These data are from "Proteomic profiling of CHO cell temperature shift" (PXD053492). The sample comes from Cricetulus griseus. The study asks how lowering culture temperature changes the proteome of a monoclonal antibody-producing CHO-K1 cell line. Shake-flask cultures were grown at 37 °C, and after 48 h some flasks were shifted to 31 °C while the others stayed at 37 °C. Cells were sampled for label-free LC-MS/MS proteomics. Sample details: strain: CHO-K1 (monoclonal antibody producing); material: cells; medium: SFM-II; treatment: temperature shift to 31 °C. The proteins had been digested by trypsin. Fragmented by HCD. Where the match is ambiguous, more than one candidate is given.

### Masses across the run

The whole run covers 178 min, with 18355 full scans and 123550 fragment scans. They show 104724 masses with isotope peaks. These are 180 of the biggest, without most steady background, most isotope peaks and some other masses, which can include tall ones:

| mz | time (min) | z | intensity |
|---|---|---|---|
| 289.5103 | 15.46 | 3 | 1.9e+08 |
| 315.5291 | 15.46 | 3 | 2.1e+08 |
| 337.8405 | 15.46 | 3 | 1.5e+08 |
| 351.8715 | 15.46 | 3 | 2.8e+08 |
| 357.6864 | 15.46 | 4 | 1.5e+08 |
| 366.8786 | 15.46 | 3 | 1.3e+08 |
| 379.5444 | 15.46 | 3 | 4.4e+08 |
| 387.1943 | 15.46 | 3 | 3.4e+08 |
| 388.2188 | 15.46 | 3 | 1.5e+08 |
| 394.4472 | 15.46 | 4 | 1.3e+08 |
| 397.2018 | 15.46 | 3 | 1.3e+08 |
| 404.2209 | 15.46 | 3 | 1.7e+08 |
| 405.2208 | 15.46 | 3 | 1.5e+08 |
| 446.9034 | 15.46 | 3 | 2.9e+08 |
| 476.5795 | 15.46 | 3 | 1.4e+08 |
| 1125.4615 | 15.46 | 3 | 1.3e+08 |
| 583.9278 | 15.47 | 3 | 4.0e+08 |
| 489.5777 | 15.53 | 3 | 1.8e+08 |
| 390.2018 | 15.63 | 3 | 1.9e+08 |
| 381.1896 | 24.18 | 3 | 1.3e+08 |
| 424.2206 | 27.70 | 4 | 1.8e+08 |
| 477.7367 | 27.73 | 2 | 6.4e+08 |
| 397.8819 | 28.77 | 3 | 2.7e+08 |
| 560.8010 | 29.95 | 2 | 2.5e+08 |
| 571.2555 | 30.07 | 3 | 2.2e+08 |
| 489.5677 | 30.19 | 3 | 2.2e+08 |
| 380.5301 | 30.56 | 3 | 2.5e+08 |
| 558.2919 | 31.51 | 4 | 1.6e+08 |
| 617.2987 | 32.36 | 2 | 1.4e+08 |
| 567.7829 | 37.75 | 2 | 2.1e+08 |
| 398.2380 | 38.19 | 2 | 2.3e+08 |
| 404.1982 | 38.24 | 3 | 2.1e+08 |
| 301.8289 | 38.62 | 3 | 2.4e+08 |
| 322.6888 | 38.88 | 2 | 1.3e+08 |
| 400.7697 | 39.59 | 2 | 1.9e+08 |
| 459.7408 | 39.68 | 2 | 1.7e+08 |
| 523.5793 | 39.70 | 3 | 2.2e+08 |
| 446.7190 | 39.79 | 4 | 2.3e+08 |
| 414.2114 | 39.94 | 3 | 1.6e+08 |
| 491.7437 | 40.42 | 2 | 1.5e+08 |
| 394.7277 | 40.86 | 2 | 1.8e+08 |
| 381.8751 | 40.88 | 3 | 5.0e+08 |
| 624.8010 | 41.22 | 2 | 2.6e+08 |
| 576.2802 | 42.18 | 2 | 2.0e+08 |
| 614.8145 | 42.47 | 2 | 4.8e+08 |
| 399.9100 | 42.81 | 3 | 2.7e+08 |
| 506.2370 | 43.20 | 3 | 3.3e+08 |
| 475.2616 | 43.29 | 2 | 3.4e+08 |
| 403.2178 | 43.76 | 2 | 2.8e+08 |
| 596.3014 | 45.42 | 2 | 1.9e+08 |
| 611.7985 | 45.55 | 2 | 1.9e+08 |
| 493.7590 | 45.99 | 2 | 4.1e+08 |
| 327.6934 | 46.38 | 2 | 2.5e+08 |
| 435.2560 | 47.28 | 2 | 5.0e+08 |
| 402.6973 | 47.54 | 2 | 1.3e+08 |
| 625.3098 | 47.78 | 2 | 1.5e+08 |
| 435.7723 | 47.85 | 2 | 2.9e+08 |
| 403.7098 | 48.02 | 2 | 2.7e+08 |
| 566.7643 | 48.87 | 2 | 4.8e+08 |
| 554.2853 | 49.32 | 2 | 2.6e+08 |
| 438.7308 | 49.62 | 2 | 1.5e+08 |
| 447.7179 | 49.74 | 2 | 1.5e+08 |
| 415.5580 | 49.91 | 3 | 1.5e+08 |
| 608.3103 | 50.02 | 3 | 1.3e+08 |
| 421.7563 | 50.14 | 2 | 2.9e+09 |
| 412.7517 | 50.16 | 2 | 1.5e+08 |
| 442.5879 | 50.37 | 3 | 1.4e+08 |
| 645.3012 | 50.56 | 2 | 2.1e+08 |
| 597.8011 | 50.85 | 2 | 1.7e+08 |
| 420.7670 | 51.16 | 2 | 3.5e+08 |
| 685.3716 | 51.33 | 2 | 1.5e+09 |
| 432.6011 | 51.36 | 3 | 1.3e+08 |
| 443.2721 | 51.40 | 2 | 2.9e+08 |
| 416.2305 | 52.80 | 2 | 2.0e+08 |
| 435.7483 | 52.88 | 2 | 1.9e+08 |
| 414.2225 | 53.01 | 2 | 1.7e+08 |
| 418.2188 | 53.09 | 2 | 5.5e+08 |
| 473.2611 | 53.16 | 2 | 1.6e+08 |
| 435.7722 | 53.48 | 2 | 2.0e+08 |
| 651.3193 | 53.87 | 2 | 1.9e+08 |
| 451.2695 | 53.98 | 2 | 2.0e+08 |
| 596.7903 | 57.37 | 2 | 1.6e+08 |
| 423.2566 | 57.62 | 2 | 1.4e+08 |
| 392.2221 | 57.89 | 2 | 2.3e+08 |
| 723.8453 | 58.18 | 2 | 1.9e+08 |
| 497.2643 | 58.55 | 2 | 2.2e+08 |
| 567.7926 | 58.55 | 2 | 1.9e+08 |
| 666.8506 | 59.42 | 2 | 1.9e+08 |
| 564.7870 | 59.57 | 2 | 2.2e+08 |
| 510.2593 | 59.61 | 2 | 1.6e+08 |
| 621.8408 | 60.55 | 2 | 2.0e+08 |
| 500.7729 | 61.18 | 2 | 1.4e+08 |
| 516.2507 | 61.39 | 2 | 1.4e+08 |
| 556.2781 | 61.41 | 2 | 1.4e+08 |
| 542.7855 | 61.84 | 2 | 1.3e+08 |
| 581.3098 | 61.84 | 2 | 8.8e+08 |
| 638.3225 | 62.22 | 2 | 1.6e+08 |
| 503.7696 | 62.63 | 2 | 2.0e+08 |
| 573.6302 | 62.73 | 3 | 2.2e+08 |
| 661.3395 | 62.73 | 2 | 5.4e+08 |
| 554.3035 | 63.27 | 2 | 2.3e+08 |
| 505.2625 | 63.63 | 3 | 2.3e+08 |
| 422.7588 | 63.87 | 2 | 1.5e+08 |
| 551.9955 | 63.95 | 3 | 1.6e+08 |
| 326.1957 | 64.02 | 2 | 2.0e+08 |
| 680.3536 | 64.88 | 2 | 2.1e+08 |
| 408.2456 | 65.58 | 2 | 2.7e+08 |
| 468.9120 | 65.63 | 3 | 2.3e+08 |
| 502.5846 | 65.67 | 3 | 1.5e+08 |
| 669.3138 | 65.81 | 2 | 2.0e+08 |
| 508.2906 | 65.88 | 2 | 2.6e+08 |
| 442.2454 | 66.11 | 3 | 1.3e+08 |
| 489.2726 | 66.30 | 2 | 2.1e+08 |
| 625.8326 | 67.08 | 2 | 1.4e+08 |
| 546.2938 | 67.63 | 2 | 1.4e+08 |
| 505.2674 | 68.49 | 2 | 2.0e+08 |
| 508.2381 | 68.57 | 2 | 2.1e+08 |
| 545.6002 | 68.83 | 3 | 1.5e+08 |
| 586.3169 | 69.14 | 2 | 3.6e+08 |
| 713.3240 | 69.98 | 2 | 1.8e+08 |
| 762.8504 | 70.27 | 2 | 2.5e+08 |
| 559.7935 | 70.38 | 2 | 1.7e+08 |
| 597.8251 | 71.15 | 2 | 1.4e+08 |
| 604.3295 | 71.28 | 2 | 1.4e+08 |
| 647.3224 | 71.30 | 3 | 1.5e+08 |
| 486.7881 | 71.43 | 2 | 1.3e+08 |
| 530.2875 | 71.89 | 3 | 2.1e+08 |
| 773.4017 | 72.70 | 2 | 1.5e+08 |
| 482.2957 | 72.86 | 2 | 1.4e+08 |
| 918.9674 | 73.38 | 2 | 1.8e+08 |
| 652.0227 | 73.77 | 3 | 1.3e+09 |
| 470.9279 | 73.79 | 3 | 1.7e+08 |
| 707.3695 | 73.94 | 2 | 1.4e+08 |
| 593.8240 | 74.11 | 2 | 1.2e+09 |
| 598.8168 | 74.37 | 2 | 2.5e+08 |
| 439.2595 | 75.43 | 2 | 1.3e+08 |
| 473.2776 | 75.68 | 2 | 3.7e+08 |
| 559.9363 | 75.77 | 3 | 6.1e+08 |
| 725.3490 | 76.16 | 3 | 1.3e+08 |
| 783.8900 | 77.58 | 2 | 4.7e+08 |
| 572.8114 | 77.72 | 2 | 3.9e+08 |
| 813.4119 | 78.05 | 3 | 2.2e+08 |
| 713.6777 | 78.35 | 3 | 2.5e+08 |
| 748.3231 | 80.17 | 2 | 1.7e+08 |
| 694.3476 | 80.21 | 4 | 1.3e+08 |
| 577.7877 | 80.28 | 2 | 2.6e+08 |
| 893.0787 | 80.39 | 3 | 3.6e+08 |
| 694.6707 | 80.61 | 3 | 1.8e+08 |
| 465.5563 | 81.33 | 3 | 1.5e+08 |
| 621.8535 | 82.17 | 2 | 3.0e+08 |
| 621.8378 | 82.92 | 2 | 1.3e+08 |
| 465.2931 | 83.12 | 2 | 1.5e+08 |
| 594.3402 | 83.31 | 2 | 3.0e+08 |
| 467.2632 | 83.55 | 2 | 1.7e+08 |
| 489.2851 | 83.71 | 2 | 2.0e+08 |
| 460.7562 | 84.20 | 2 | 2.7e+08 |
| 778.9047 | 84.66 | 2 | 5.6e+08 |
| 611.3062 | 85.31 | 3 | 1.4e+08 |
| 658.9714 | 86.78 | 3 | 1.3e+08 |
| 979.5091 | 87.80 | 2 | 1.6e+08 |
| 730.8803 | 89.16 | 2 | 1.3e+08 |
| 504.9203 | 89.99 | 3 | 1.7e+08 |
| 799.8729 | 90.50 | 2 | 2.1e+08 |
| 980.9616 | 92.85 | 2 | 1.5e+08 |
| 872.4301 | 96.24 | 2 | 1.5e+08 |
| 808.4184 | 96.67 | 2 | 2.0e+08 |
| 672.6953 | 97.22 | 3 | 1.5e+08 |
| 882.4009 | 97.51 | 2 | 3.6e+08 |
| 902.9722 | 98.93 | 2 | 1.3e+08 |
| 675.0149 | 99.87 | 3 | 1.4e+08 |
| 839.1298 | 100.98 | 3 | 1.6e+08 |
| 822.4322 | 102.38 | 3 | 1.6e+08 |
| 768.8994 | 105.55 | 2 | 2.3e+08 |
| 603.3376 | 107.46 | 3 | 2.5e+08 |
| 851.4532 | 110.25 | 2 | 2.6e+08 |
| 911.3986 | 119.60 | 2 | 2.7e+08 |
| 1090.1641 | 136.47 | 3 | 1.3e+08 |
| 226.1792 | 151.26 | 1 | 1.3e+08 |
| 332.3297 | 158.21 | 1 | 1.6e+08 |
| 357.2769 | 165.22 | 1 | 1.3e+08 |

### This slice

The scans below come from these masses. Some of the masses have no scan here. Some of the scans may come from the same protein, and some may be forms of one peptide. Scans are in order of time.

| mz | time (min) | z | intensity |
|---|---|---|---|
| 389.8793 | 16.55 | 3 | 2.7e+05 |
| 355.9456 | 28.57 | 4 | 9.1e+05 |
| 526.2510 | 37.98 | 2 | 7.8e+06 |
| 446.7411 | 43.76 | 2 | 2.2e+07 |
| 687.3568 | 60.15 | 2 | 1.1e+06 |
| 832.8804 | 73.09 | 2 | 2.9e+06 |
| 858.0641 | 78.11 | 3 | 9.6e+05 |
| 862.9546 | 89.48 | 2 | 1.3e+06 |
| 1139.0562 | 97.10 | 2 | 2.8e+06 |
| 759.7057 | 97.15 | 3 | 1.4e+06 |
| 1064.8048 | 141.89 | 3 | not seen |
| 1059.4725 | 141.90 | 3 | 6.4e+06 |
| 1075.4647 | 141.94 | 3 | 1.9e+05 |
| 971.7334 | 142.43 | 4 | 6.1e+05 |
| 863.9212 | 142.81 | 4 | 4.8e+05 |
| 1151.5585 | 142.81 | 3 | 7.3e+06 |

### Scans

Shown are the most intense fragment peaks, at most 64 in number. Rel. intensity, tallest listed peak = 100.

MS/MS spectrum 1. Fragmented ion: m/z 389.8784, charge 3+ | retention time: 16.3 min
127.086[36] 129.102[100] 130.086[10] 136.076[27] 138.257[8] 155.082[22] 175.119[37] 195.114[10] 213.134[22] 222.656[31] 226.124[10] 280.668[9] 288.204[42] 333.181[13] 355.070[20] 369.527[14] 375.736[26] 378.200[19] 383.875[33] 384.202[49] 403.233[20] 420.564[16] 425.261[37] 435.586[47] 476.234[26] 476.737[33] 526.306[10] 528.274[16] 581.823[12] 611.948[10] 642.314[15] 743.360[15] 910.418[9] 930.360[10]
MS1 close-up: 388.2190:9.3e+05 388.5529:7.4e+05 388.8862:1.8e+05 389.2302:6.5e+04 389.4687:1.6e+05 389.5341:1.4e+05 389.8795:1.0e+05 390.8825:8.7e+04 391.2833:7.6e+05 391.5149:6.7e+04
Ions assigned:
175.119: y1
288.204: y2
425.261: y3
213.134: y3^2
526.306: y4
528.274: b4
642.314: b5
743.360: b6
127.086: b2-NH3^2
383.875: parent-H2O^3
384.202: parent-NH3^3
Interpretation: LREENTHLR, probability 99%
Source protein: Mitotic spindle assembly checkpoint protein MAD1 (MAD1L1, Q80YF0)

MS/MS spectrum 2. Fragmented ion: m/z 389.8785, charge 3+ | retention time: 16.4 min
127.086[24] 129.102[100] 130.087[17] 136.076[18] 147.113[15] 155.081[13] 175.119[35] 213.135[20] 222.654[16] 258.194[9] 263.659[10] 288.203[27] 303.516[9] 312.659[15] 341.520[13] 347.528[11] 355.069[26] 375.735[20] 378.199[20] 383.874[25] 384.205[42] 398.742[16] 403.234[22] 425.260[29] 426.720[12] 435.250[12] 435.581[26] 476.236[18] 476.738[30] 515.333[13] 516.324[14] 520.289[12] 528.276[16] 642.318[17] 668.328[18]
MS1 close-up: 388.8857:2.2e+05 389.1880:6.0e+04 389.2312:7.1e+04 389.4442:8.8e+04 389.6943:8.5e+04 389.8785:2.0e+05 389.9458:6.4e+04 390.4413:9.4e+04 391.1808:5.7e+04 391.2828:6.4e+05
The same precursor as scan 1 and at about the same time. Recurring here: that scan's b4, b5, y1, y2, y3 and y3^2.
Ions assigned:
175.119: y1
288.203: y2
425.260: y3
213.135: y3^2
263.659: y4^2
528.276: b4
642.318: b5
127.086: b2-NH3^2
312.659: b5-H2O^2
383.874: parent-H2O^3
384.205: parent-NH3^3
Interpretation: LREENTHLR, probability 98%
Source protein: Mitotic spindle assembly checkpoint protein MAD1 (MAD1L1, Q80YF0)

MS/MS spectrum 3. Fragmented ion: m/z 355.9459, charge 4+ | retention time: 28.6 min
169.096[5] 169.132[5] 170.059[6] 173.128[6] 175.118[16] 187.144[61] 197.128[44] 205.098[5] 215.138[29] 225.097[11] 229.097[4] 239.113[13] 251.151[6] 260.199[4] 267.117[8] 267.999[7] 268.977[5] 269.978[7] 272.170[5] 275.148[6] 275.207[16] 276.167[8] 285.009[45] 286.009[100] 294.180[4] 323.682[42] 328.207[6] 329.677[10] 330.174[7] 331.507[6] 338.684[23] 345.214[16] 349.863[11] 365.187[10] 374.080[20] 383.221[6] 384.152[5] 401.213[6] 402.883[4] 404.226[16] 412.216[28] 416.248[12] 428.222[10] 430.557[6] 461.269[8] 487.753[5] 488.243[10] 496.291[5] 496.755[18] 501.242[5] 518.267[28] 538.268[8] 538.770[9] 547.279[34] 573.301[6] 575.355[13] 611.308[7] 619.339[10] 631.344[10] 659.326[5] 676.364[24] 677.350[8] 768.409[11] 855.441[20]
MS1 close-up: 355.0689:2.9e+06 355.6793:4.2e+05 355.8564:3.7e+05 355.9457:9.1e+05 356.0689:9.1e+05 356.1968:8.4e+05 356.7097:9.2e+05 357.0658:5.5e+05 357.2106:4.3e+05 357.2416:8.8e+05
Ions assigned:
175.118: y1
276.167: y2
404.226: y4
518.267: y5
631.344: y6
768.409: y7
855.441: y8
428.222: y8^2
496.755: y9^2
331.507: y9^3
547.279: y10^2
365.187: y10^3
402.883: y11^3
215.138: b2
573.301: b11^2
330.174: y3-NH3
501.242: y5-NH3
487.753: y9-H2O^2
488.243: y9-NH3^2
538.268: y10-H2O^2
538.770: y10-NH3^2
197.128: b2-H2O
187.144: a2
225.097: internal HS
239.113: internal TH
251.151: internal HI
Interpretation: LTLTHSHINGATR, probability 99%
Source protein: E3 ubiquitin/ISG15 ligase TRIM25 (Trim25, A0A8C2M594)

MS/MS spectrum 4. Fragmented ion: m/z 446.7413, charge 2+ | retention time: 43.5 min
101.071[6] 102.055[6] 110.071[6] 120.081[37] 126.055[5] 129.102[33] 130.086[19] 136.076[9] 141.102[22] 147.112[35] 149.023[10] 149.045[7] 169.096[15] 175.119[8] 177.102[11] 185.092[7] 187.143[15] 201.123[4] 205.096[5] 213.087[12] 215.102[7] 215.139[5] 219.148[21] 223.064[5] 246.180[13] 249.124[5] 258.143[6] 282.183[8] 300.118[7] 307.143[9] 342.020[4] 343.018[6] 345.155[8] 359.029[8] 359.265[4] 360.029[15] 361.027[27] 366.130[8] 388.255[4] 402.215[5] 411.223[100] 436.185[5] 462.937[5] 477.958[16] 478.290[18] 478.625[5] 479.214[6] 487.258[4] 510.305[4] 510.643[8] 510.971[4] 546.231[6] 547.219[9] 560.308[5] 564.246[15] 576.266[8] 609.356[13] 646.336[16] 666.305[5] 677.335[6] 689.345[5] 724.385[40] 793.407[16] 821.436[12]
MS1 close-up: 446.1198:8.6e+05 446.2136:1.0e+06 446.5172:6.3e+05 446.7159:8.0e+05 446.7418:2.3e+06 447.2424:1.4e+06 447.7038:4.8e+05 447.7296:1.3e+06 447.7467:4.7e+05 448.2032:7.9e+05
Ions assigned:
147.112: y1
246.180: y2
359.265: y3
609.356: y5
724.385: y6
821.436: y7
411.223: y7^2
169.096: b2
129.102: y1-H2O
130.086: y1-NH3
402.215: y7-H2O^2
141.102: a2
300.118: internal PDS
366.130: internal DSY
479.214: internal DSYI
576.266: internal PDSYI
136.076: immonium Y
Interpretation: APDSYIVK, probability 98%
Source protein: ATP-dependent RNA helicase (Ddx1, A0A8C2M6G7)

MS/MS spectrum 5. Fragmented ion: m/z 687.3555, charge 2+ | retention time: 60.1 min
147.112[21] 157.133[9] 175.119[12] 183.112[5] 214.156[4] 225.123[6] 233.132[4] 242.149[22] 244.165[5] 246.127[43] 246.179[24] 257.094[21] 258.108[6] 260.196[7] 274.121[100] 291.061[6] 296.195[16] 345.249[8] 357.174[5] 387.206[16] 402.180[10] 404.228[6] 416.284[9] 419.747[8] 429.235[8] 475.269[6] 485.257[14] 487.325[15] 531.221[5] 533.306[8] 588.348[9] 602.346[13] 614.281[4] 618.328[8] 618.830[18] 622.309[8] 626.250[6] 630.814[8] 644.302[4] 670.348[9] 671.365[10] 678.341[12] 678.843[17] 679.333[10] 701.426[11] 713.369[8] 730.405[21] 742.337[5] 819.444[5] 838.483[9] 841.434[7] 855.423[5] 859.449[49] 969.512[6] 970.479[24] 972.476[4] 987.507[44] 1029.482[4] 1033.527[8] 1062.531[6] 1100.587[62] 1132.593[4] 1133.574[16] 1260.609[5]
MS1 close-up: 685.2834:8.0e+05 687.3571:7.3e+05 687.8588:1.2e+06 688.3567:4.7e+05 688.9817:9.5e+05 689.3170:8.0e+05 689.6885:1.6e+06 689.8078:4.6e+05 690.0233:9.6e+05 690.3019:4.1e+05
Ions assigned:
147.112: y1
246.179: y2
345.249: y3
416.284: y4
487.325: y5
602.346: y6
730.405: y7
859.449: y8
987.507: y9
1100.587: y10
1260.609: y11
630.814: y11^2
274.121: b2
387.206: b3
644.302: b5
841.434: y8-H2O
969.512: y9-H2O
970.479: y9-NH3
485.257: y9-H2O^2
622.309: y11-NH3^2
246.127: a2
678.341: parent-H2O^2
678.843: parent-NH3^2
214.156: internal LQ-CO
242.149: internal LQ
258.108: internal QE
357.174: internal DAAV
402.180: internal C(cam)LQ
531.221: internal C(cam)LQE
Interpretation: LC(cam)LQEQDAAVVK, probability 99%
Source protein: Mitotic spindle assembly checkpoint protein MAD1 (MAD1L1, Q80YF0)

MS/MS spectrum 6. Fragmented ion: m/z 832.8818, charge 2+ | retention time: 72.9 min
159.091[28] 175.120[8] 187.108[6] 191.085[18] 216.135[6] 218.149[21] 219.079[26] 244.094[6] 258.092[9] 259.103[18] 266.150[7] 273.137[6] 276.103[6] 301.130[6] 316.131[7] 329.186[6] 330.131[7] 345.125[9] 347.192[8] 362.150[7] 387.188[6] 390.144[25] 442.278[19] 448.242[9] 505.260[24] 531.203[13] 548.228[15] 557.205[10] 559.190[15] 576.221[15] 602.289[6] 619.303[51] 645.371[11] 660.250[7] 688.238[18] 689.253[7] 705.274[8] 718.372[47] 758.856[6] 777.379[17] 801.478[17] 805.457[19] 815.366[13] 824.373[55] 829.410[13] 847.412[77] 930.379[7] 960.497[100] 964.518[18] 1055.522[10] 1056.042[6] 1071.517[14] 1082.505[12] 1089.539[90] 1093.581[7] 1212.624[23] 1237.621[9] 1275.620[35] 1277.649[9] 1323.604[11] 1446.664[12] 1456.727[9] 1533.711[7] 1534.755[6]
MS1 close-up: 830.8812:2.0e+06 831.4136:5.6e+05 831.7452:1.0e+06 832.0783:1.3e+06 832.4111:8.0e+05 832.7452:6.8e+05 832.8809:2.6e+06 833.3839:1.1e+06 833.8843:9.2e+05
Ions assigned:
218.149: y2
347.192: y3
448.242: y4
505.260: y5
619.303: y6
718.372: y7
847.412: y8
960.497: y9
1089.539: y10
1275.620: y11
1533.711: y14
219.079: b2
276.103: b3
390.144: b4
576.221: b5
829.410: y8-H2O
258.092: b3-H2O
559.190: b5-NH3
688.238: b6-NH3
191.085: a2
362.150: a4
548.228: a5
824.373: parent-NH3^2
259.103: internal SGN
273.137: internal NW-CO
301.130: internal NW
316.131: internal WE
159.091: immonium W
Interpretation: MSGNWELEVNGTEAK, probability 99%
Source protein: Complement component 1 Q subcomponent-binding protein, mitochondrial (C1qbp, A0A3L7GNH2)

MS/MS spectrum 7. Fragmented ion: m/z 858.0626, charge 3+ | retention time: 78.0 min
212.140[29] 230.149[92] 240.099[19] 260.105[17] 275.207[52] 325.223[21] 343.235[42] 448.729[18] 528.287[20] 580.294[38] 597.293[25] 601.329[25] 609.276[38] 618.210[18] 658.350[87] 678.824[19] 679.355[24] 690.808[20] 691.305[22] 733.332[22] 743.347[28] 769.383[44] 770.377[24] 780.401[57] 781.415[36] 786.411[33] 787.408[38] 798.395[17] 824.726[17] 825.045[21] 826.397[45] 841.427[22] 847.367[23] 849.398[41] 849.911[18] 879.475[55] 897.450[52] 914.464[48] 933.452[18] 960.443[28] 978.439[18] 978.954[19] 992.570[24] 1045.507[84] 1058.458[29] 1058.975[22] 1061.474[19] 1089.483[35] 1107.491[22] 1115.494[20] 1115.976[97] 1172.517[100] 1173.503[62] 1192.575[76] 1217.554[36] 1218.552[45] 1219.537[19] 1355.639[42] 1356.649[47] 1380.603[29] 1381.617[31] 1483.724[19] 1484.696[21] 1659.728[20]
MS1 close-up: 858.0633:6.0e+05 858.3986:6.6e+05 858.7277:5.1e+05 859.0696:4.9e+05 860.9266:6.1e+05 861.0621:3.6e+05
Ions assigned:
275.207: y2
601.329: y6
658.350: y7
786.411: y8
914.464: y9
1045.507: y10
1192.575: y11
1355.639: y12
1115.494: y19^2
230.149: b2
343.235: b3
847.367: b7
960.443: b8
1089.483: b9
1217.554: b10
609.276: b10^2
1380.603: b11
690.808: b11^2
769.383: y8-NH3
897.450: y9-NH3
448.729: y9-H2O^2
212.140: b2-H2O
325.223: b3-H2O
260.105: internal MQ
691.305: b11^2 isotope
1218.552: b10 isotope
1356.649: y12 isotope
1381.617: b11 isotope
Interpretation: TKIDC(cam)DNLEQYFMQQGGGPDKK, probability 99%
Source protein: ATP-dependent RNA helicase (Ddx1, A0A8C2M6G7)

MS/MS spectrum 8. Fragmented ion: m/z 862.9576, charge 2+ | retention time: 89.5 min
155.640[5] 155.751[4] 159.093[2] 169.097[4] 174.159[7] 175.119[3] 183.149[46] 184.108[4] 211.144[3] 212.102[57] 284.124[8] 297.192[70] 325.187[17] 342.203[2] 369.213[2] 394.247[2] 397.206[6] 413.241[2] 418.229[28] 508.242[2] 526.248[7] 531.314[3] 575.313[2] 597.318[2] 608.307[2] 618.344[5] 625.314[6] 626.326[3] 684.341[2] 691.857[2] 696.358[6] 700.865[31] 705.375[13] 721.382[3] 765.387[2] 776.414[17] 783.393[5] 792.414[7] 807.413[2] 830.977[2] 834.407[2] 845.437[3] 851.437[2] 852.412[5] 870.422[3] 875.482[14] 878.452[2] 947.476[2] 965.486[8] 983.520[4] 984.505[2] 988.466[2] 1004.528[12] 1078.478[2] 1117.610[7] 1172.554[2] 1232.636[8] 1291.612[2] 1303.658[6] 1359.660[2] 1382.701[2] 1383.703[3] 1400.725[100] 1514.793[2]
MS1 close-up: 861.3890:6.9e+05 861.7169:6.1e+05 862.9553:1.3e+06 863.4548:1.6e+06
Ions assigned:
418.229: y4
531.314: y5
618.344: y6
705.375: y7
776.414: y8
875.482: y9
1004.528: y10
1117.610: y11
1232.636: y12
1400.725: y14
700.865: y14^2
212.102: b3
325.187: b4
608.307: b7
721.382: b8
1382.701: y14-H2O
1383.703: y14-NH3
691.857: y14-H2O^2
184.108: a3
297.192: a4
169.097: internal PA
183.149: internal PI-CO
211.144: internal PI
284.124: internal PAD
342.203: internal LEV
397.206: internal IPAD
413.241: internal LEVA
526.248: internal PADLE
Interpretation: GGPIPADLEVASSLPSSK, probability 99%
Source protein: Mitotic spindle assembly checkpoint protein MAD1 (MAD1L1, Q80YF0)

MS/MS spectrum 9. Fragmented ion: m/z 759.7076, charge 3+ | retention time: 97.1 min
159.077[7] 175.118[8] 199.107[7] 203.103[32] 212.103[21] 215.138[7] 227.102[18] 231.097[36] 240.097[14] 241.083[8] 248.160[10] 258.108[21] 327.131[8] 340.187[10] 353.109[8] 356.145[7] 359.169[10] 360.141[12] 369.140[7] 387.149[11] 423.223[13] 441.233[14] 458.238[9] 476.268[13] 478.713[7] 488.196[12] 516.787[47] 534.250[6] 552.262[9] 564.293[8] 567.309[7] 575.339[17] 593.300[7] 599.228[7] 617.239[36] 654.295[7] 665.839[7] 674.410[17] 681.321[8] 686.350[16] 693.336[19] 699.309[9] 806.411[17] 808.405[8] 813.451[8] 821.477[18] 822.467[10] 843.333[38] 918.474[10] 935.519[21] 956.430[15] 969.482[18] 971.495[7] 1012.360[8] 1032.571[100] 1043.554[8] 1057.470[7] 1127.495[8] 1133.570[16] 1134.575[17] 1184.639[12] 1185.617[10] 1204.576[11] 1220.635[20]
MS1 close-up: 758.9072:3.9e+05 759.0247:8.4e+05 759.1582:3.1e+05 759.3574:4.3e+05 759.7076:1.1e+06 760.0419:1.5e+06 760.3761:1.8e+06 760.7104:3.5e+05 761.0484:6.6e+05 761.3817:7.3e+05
Ions assigned:
248.160: y2
476.268: y4
575.339: y5
674.410: y6
821.477: y7
935.519: y8
1032.571: y9
516.787: y9^2
567.309: y10^2
1220.635: y11
231.097: b2
360.141: b3
488.196: b4
617.239: b5
843.333: b7
956.430: b8
1057.470: b9
599.228: b5-H2O
203.103: a2
199.107: internal TP
212.103: internal PN
215.138: internal LT
227.102: internal EP
240.097: internal EQ-H2O
258.108: internal EQ
340.187: internal PEL
356.145: internal EPE
359.169: internal PNF
369.140: internal EEQ-H2O
387.149: internal EEQ
441.233: internal PELT
458.238: internal PNFV
686.350: internal PNFVVE
Interpretation: TEEQEPELTSTPNFVVEVTK, probability 99%
Source protein: Complement component 1 Q subcomponent-binding protein, mitochondrial (C1qbp, A0A3L7GNH2)

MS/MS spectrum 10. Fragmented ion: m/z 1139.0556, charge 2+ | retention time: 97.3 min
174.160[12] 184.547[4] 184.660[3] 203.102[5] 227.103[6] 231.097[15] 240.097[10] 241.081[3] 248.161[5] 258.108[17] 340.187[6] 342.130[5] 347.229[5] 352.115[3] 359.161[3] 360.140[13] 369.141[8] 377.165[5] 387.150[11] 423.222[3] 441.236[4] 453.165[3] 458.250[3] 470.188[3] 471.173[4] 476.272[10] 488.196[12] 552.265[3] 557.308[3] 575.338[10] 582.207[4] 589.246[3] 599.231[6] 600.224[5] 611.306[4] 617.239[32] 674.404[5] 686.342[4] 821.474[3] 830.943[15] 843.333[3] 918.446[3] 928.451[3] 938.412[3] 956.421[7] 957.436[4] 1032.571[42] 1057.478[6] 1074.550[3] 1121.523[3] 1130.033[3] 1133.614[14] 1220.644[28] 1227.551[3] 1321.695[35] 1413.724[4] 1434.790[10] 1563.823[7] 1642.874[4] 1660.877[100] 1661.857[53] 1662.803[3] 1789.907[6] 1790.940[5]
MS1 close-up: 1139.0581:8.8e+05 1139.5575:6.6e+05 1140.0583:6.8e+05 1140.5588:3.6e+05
The same neutral mass as scan 9, in a different charge state and at about the same time. Shared peaks include scan 9's b9, y2, y4, y5, y6, y7, y9 and y11.
Ions assigned:
248.161: y2
347.229: y3
476.272: y4
575.338: y5
674.404: y6
821.474: y7
1032.571: y9
1133.614: y10
1220.644: y11
1321.695: y12
1434.790: y13
1563.823: y14
1660.877: y15
830.943: y15^2
1789.907: y16
231.097: b2
360.140: b3
488.196: b4
617.239: b5
843.333: b7
956.421: b8
1057.478: b9
1642.874: y15-H2O
342.130: b3-H2O
470.188: b4-H2O
471.173: b4-NH3
599.231: b5-H2O
938.412: b8-H2O
1227.551: b11-H2O
203.102: a2
589.246: a5
227.103: internal EP
240.097: internal EQ-H2O
258.108: internal EQ
340.187: internal PEL
369.141: internal EEQ-H2O
387.150: internal EEQ
441.236: internal PELT
557.308: internal PNFVV
Interpretation: TEEQEPELTSTPNFVVEVTK, probability 99%
Source protein: Complement component 1 Q subcomponent-binding protein, mitochondrial (C1qbp, A0A3L7GNH2)

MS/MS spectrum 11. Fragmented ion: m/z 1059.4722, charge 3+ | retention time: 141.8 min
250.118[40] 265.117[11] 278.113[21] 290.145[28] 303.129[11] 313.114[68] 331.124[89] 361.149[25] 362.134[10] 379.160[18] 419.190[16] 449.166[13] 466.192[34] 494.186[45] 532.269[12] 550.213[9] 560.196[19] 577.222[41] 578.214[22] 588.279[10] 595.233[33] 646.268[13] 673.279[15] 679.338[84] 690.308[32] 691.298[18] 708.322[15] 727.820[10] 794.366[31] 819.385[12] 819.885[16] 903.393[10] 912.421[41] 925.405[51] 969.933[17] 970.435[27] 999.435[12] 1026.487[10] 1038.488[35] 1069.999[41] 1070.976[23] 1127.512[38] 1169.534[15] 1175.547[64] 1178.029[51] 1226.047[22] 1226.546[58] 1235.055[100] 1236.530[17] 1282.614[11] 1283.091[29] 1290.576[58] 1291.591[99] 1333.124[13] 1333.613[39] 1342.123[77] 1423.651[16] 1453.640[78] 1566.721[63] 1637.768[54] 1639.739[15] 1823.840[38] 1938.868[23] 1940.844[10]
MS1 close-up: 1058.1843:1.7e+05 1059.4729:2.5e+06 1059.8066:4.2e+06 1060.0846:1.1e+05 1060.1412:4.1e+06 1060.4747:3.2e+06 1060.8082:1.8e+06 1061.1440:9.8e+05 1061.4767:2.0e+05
Ions assigned:
290.145: y2
419.190: y3
532.269: y4
679.338: y5
794.366: y6
925.405: y7
1038.488: y8
1175.547: y9
588.279: y9^2
1290.576: y10
1453.640: y11
1566.721: y12
1637.768: y13
819.385: y13^2
1823.840: y14
912.421: y14^2
1938.868: y15
969.933: y15^2
1026.487: y16^2
1069.999: y17^2
1127.512: y18^2
1178.029: y19^2
1235.055: y20^2
1291.591: y21^2
1342.123: y22^2
1423.651: y23^2
331.124: b3
494.186: b4
595.233: b5
708.322: b6
1226.047: y20-H2O^2
1226.546: y20-NH3^2
1283.091: y21-NH3^2
1333.124: y22-H2O^2
1333.613: y22-NH3^2
313.114: b3-H2O
577.222: b5-H2O
578.214: b5-NH3
690.308: b6-H2O
691.298: b6-NH3
303.129: a3
466.192: a4
250.118: internal NY-CO
265.117: internal YT
278.113: internal NY
361.149: internal TNY-H2O
379.160: internal TNY
819.885: y13^2 isotope
970.435: y15^2 isotope
Interpretation: DTNYTLNTDSLDWALYDHLMDFLEDR, probability 99%
Source protein: Complement component 1 Q subcomponent-binding protein, mitochondrial (C1qbp, A0A3L7GNH2)

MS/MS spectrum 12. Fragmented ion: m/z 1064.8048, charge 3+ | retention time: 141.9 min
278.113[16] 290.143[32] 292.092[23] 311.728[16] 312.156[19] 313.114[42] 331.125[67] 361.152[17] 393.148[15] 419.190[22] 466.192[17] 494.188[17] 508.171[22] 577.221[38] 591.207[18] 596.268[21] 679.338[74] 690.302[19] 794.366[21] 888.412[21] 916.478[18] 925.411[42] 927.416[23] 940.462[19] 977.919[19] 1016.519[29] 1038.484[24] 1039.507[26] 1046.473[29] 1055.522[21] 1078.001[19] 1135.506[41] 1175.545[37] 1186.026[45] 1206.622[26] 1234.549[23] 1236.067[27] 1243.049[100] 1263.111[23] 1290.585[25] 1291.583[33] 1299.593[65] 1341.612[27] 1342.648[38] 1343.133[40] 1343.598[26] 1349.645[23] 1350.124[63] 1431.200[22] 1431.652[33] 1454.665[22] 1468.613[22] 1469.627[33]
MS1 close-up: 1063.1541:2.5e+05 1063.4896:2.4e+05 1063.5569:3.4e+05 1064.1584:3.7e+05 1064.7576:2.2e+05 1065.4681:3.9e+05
Compared with scan 11, this peptide measures about 16.00 Da heavier. The peaks in common include that scan's y2, y3, y5, y6, y7, y8, y9 and y10. Shifted by that mass, divided by the ion's charge: that scan's y15^2 to 977.919, y17^2 to 1078.001, y18^2 to 1135.506, y19^2 to 1186.026, y20^2 to 1243.049.
Ions assigned:
290.143: y2
419.190: y3
679.338: y5
794.366: y6
925.411: y7
1038.484: y8
1175.545: y9
1290.585: y10
977.919: y15^2
1078.001: y17^2
1135.506: y18^2
1186.026: y19^2
1243.049: y20^2
1299.593: y21^2
1350.124: y22^2
1431.652: y23^2
331.125: b3
494.188: b4
1234.549: y20-NH3^2
1341.612: y22-NH3^2
313.114: b3-H2O
577.221: b5-H2O
690.302: b6-H2O
466.192: a4
278.113: internal NY
1291.583: y10 isotope
Interpretation: DTNYTLNTDSLDW(ox)ALYDHLMDFLEDR, probability 70%; or DTNYTLNTDSLDWALYDHLM(ox)DFLEDR, probability 25%
These differ only in where the modification sits.
Source protein: Complement component 1 Q subcomponent-binding protein, mitochondrial (C1qbp, A0A3L7GNH2)

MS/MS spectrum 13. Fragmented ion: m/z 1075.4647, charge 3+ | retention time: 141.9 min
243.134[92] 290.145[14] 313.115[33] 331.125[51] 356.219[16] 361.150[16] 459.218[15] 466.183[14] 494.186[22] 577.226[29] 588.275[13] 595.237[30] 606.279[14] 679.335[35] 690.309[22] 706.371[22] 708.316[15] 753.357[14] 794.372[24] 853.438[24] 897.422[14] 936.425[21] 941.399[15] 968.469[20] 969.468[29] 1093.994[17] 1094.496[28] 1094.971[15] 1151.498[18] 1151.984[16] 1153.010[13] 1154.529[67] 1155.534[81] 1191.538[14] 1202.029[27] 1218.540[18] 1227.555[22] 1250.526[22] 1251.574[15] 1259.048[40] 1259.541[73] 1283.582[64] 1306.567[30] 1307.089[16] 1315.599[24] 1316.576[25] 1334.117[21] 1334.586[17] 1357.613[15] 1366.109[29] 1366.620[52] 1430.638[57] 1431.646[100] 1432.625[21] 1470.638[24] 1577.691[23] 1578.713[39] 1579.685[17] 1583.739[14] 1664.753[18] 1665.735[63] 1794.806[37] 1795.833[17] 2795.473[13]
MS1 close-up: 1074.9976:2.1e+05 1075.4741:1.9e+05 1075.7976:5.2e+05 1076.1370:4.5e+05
Relative to scan 11, this peptide measures about 47.98 Da heavier. Recurring here: that scan's b3, b4, b5, b6, y2, y5 and y6. Shifted by that mass, divided by the ion's charge: that scan's y14^2 to 936.425, y17^2 to 1093.994, y18^2 to 1151.498, y19^2 to 1202.029, y20^2 to 1259.048.
Ions assigned:
290.145: y2
679.335: y5
794.372: y6
941.399: y7
1191.538: y9
1306.567: y10
936.425: y14^2
1093.994: y17^2
1151.498: y18^2
1202.029: y19^2
1259.048: y20^2
1315.599: y21^2
1366.109: y22^2
331.125: b3
494.186: b4
595.237: b5
708.316: b6
1250.526: y20-NH3^2
1283.582: y21-CH4SO^2
1307.089: y21-NH3^2
1334.117: y22-CH4SO^2
1357.613: y22-NH3^2
313.115: b3-H2O
577.226: b5-H2O
690.309: b6-H2O
1094.496: y17^2 isotope
1259.541: y20^2 isotope
1366.620: y22^2 isotope
Interpretation: DTNYTLNTDSLDW(diox)ALYDHLM(ox)DFLEDR, probability 85%; or other, probability 15%
Source protein: Complement component 1 Q subcomponent-binding protein, mitochondrial (C1qbp, A0A3L7GNH2)

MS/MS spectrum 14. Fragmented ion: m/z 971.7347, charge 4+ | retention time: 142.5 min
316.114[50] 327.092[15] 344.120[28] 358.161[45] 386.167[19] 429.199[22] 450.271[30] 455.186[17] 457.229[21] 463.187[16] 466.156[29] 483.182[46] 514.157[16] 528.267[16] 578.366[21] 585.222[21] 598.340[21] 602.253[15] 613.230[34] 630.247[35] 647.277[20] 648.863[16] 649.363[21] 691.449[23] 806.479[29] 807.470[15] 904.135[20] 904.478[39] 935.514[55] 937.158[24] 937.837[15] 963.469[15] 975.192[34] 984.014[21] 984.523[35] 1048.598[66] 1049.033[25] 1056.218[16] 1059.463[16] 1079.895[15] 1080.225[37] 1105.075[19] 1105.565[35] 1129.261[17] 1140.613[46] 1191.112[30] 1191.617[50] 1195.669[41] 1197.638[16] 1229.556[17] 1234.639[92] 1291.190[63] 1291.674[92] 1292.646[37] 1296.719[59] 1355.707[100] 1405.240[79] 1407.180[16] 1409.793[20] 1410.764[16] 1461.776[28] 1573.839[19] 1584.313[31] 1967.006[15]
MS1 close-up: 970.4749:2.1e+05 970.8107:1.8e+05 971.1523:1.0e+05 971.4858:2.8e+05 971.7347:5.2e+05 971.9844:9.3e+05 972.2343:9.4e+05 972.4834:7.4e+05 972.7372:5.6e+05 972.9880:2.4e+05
Ions assigned:
450.271: y4
578.366: y5
691.449: y6
806.479: y7
935.514: y8
1048.598: y9
1195.669: y10
598.340: y10^2
1296.719: y11
648.863: y11^2
1409.793: y12
1967.006: y16
984.014: y16^2
1105.075: y18^2
1140.613: y19^2
1191.112: y20^2
1234.639: y21^2
1291.190: y22^2
1355.707: y23^2
904.135: y23^3
1405.240: y24^2
937.158: y24^3
1461.776: y25^2
1056.218: y27^3
1079.895: y28^3
386.167: b4
647.277: b6
483.182: b5-NH3
630.247: b6-NH3
1229.556: b22-NH3^2
316.114: internal ADE
344.120: internal DNN
358.161: internal DEL
429.199: internal ADEL
457.229: internal DELV
649.363: y11^2 isotope
984.523: y16^2 isotope
1080.225: y28^3 isotope
1191.617: y20^2 isotope
Interpretation: GVDNNFADELVELSTALEHQEYITFLEDLKGFVK, probability 99%
Source protein: Complement component 1 Q subcomponent-binding protein, mitochondrial (C1qbp, A0A3L7GNH2)

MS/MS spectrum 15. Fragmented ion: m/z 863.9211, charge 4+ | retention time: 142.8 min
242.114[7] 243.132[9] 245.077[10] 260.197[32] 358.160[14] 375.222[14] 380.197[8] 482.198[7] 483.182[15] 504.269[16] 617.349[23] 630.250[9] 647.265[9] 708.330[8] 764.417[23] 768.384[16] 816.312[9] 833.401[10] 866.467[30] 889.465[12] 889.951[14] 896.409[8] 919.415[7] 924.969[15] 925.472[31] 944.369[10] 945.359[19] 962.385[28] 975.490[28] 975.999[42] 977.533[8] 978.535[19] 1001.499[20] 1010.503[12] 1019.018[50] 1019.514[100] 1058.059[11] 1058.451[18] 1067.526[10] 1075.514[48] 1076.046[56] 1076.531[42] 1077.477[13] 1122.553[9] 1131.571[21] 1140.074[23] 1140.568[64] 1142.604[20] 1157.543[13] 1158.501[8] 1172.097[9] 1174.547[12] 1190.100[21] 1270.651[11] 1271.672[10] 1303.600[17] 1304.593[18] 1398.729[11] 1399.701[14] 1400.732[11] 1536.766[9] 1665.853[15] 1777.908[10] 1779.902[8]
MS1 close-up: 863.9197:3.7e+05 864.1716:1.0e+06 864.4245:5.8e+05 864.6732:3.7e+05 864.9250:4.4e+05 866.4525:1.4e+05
Relative to scan 14, this peptide measures about 431.25 Da lighter. Shifted by that mass: scan 14's y6 to 260.197 (y2 here), y7 to 375.222 (y3 here), y8 to 504.269 (y4 here), y9 to 617.349 (y5 here), y10 to 764.417 (y6 here).
Ions assigned:
260.197: y2
375.222: y3
504.269: y4
617.349: y5
764.417: y6
978.535: y8
1270.651: y10
1398.729: y11
768.384: y12^2
1777.908: y14
889.465: y14^2
924.969: y15^2
975.490: y16^2
1019.018: y17^2
1140.074: y19^2
962.385: b9
1174.547: b11
1303.600: b12
1010.503: y17-NH3^2
1131.571: y19-NH3^2
482.198: b5-H2O
483.182: b5-NH3
630.250: b6-NH3
816.312: b8-NH3
944.369: b9-H2O
945.359: b9-NH3
1058.451: b10-NH3
358.160: internal DEL
925.472: y15^2 isotope
975.999: y16^2 isotope
1019.514: y17^2 isotope
1304.593: b12 isotope
Interpretation: GVDNNFADELVELSTALEHQEYITFLEDLK, probability 99%
Source protein: Complement component 1 Q subcomponent-binding protein, mitochondrial (C1qbp, A0A3L7GNH2)

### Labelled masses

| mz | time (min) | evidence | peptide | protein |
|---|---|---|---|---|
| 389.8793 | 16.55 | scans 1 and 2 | LREENTHLR | MAD1L1 |
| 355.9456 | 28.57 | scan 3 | LTLTHSHINGATR | Trim25 |
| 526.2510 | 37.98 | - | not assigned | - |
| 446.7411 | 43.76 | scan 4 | APDSYIVK | Ddx1 |
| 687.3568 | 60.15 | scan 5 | LC(cam)LQEQDAAVVK | MAD1L1 |
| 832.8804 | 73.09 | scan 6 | MSGNWELEVNGTEAK | C1qbp |
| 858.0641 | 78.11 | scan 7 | TKIDC(cam)DNLEQYFMQQGGGPDKK | Ddx1 |
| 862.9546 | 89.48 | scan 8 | GGPIPADLEVASSLPSSK | MAD1L1 |
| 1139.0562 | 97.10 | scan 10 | TEEQEPELTSTPNFVVEVTK | C1qbp |
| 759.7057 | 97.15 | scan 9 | TEEQEPELTSTPNFVVEVTK | C1qbp |
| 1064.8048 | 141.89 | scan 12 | DTNYTLNTDSLDW(ox)ALYDHLMDFLEDR (site uncertain) | C1qbp |
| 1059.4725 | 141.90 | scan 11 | DTNYTLNTDSLDWALYDHLMDFLEDR | C1qbp |
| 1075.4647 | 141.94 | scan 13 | DTNYTLNTDSLDW(diox)ALYDHLM(ox)DFLEDR | C1qbp |
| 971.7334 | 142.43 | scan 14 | GVDNNFADELVELSTALEHQEYITFLEDLKGFVK | C1qbp |
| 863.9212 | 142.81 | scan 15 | GVDNNFADELVELSTALEHQEYITFLEDLK | C1qbp |
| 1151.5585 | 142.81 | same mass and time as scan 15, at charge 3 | GVDNNFADELVELSTALEHQEYITFLEDLK | C1qbp |

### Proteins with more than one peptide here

- Scans 1, 2, 5 and 8: 3 peptides of Mitotic spindle assembly checkpoint protein MAD1 (MAD1L1, Q80YF0). These scans cover residues 232-243, 262-270 and 581-598 of its 717 residues.
- Scans 4 and 7: 2 peptides of ATP-dependent RNA helicase (Ddx1, A0A8C2M6G7). These scans cover residues 261-268 and 515-536 of its 740 residues.
- Scans 6, 9, 10, 11, 12, 13, 14 and 15: 5 peptides of Complement component 1 Q subcomponent-binding protein, mitochondrial (C1qbp, A0A3L7GNH2). These scans cover residues 103-117, 154-173 and 217-276 of its 278 residues.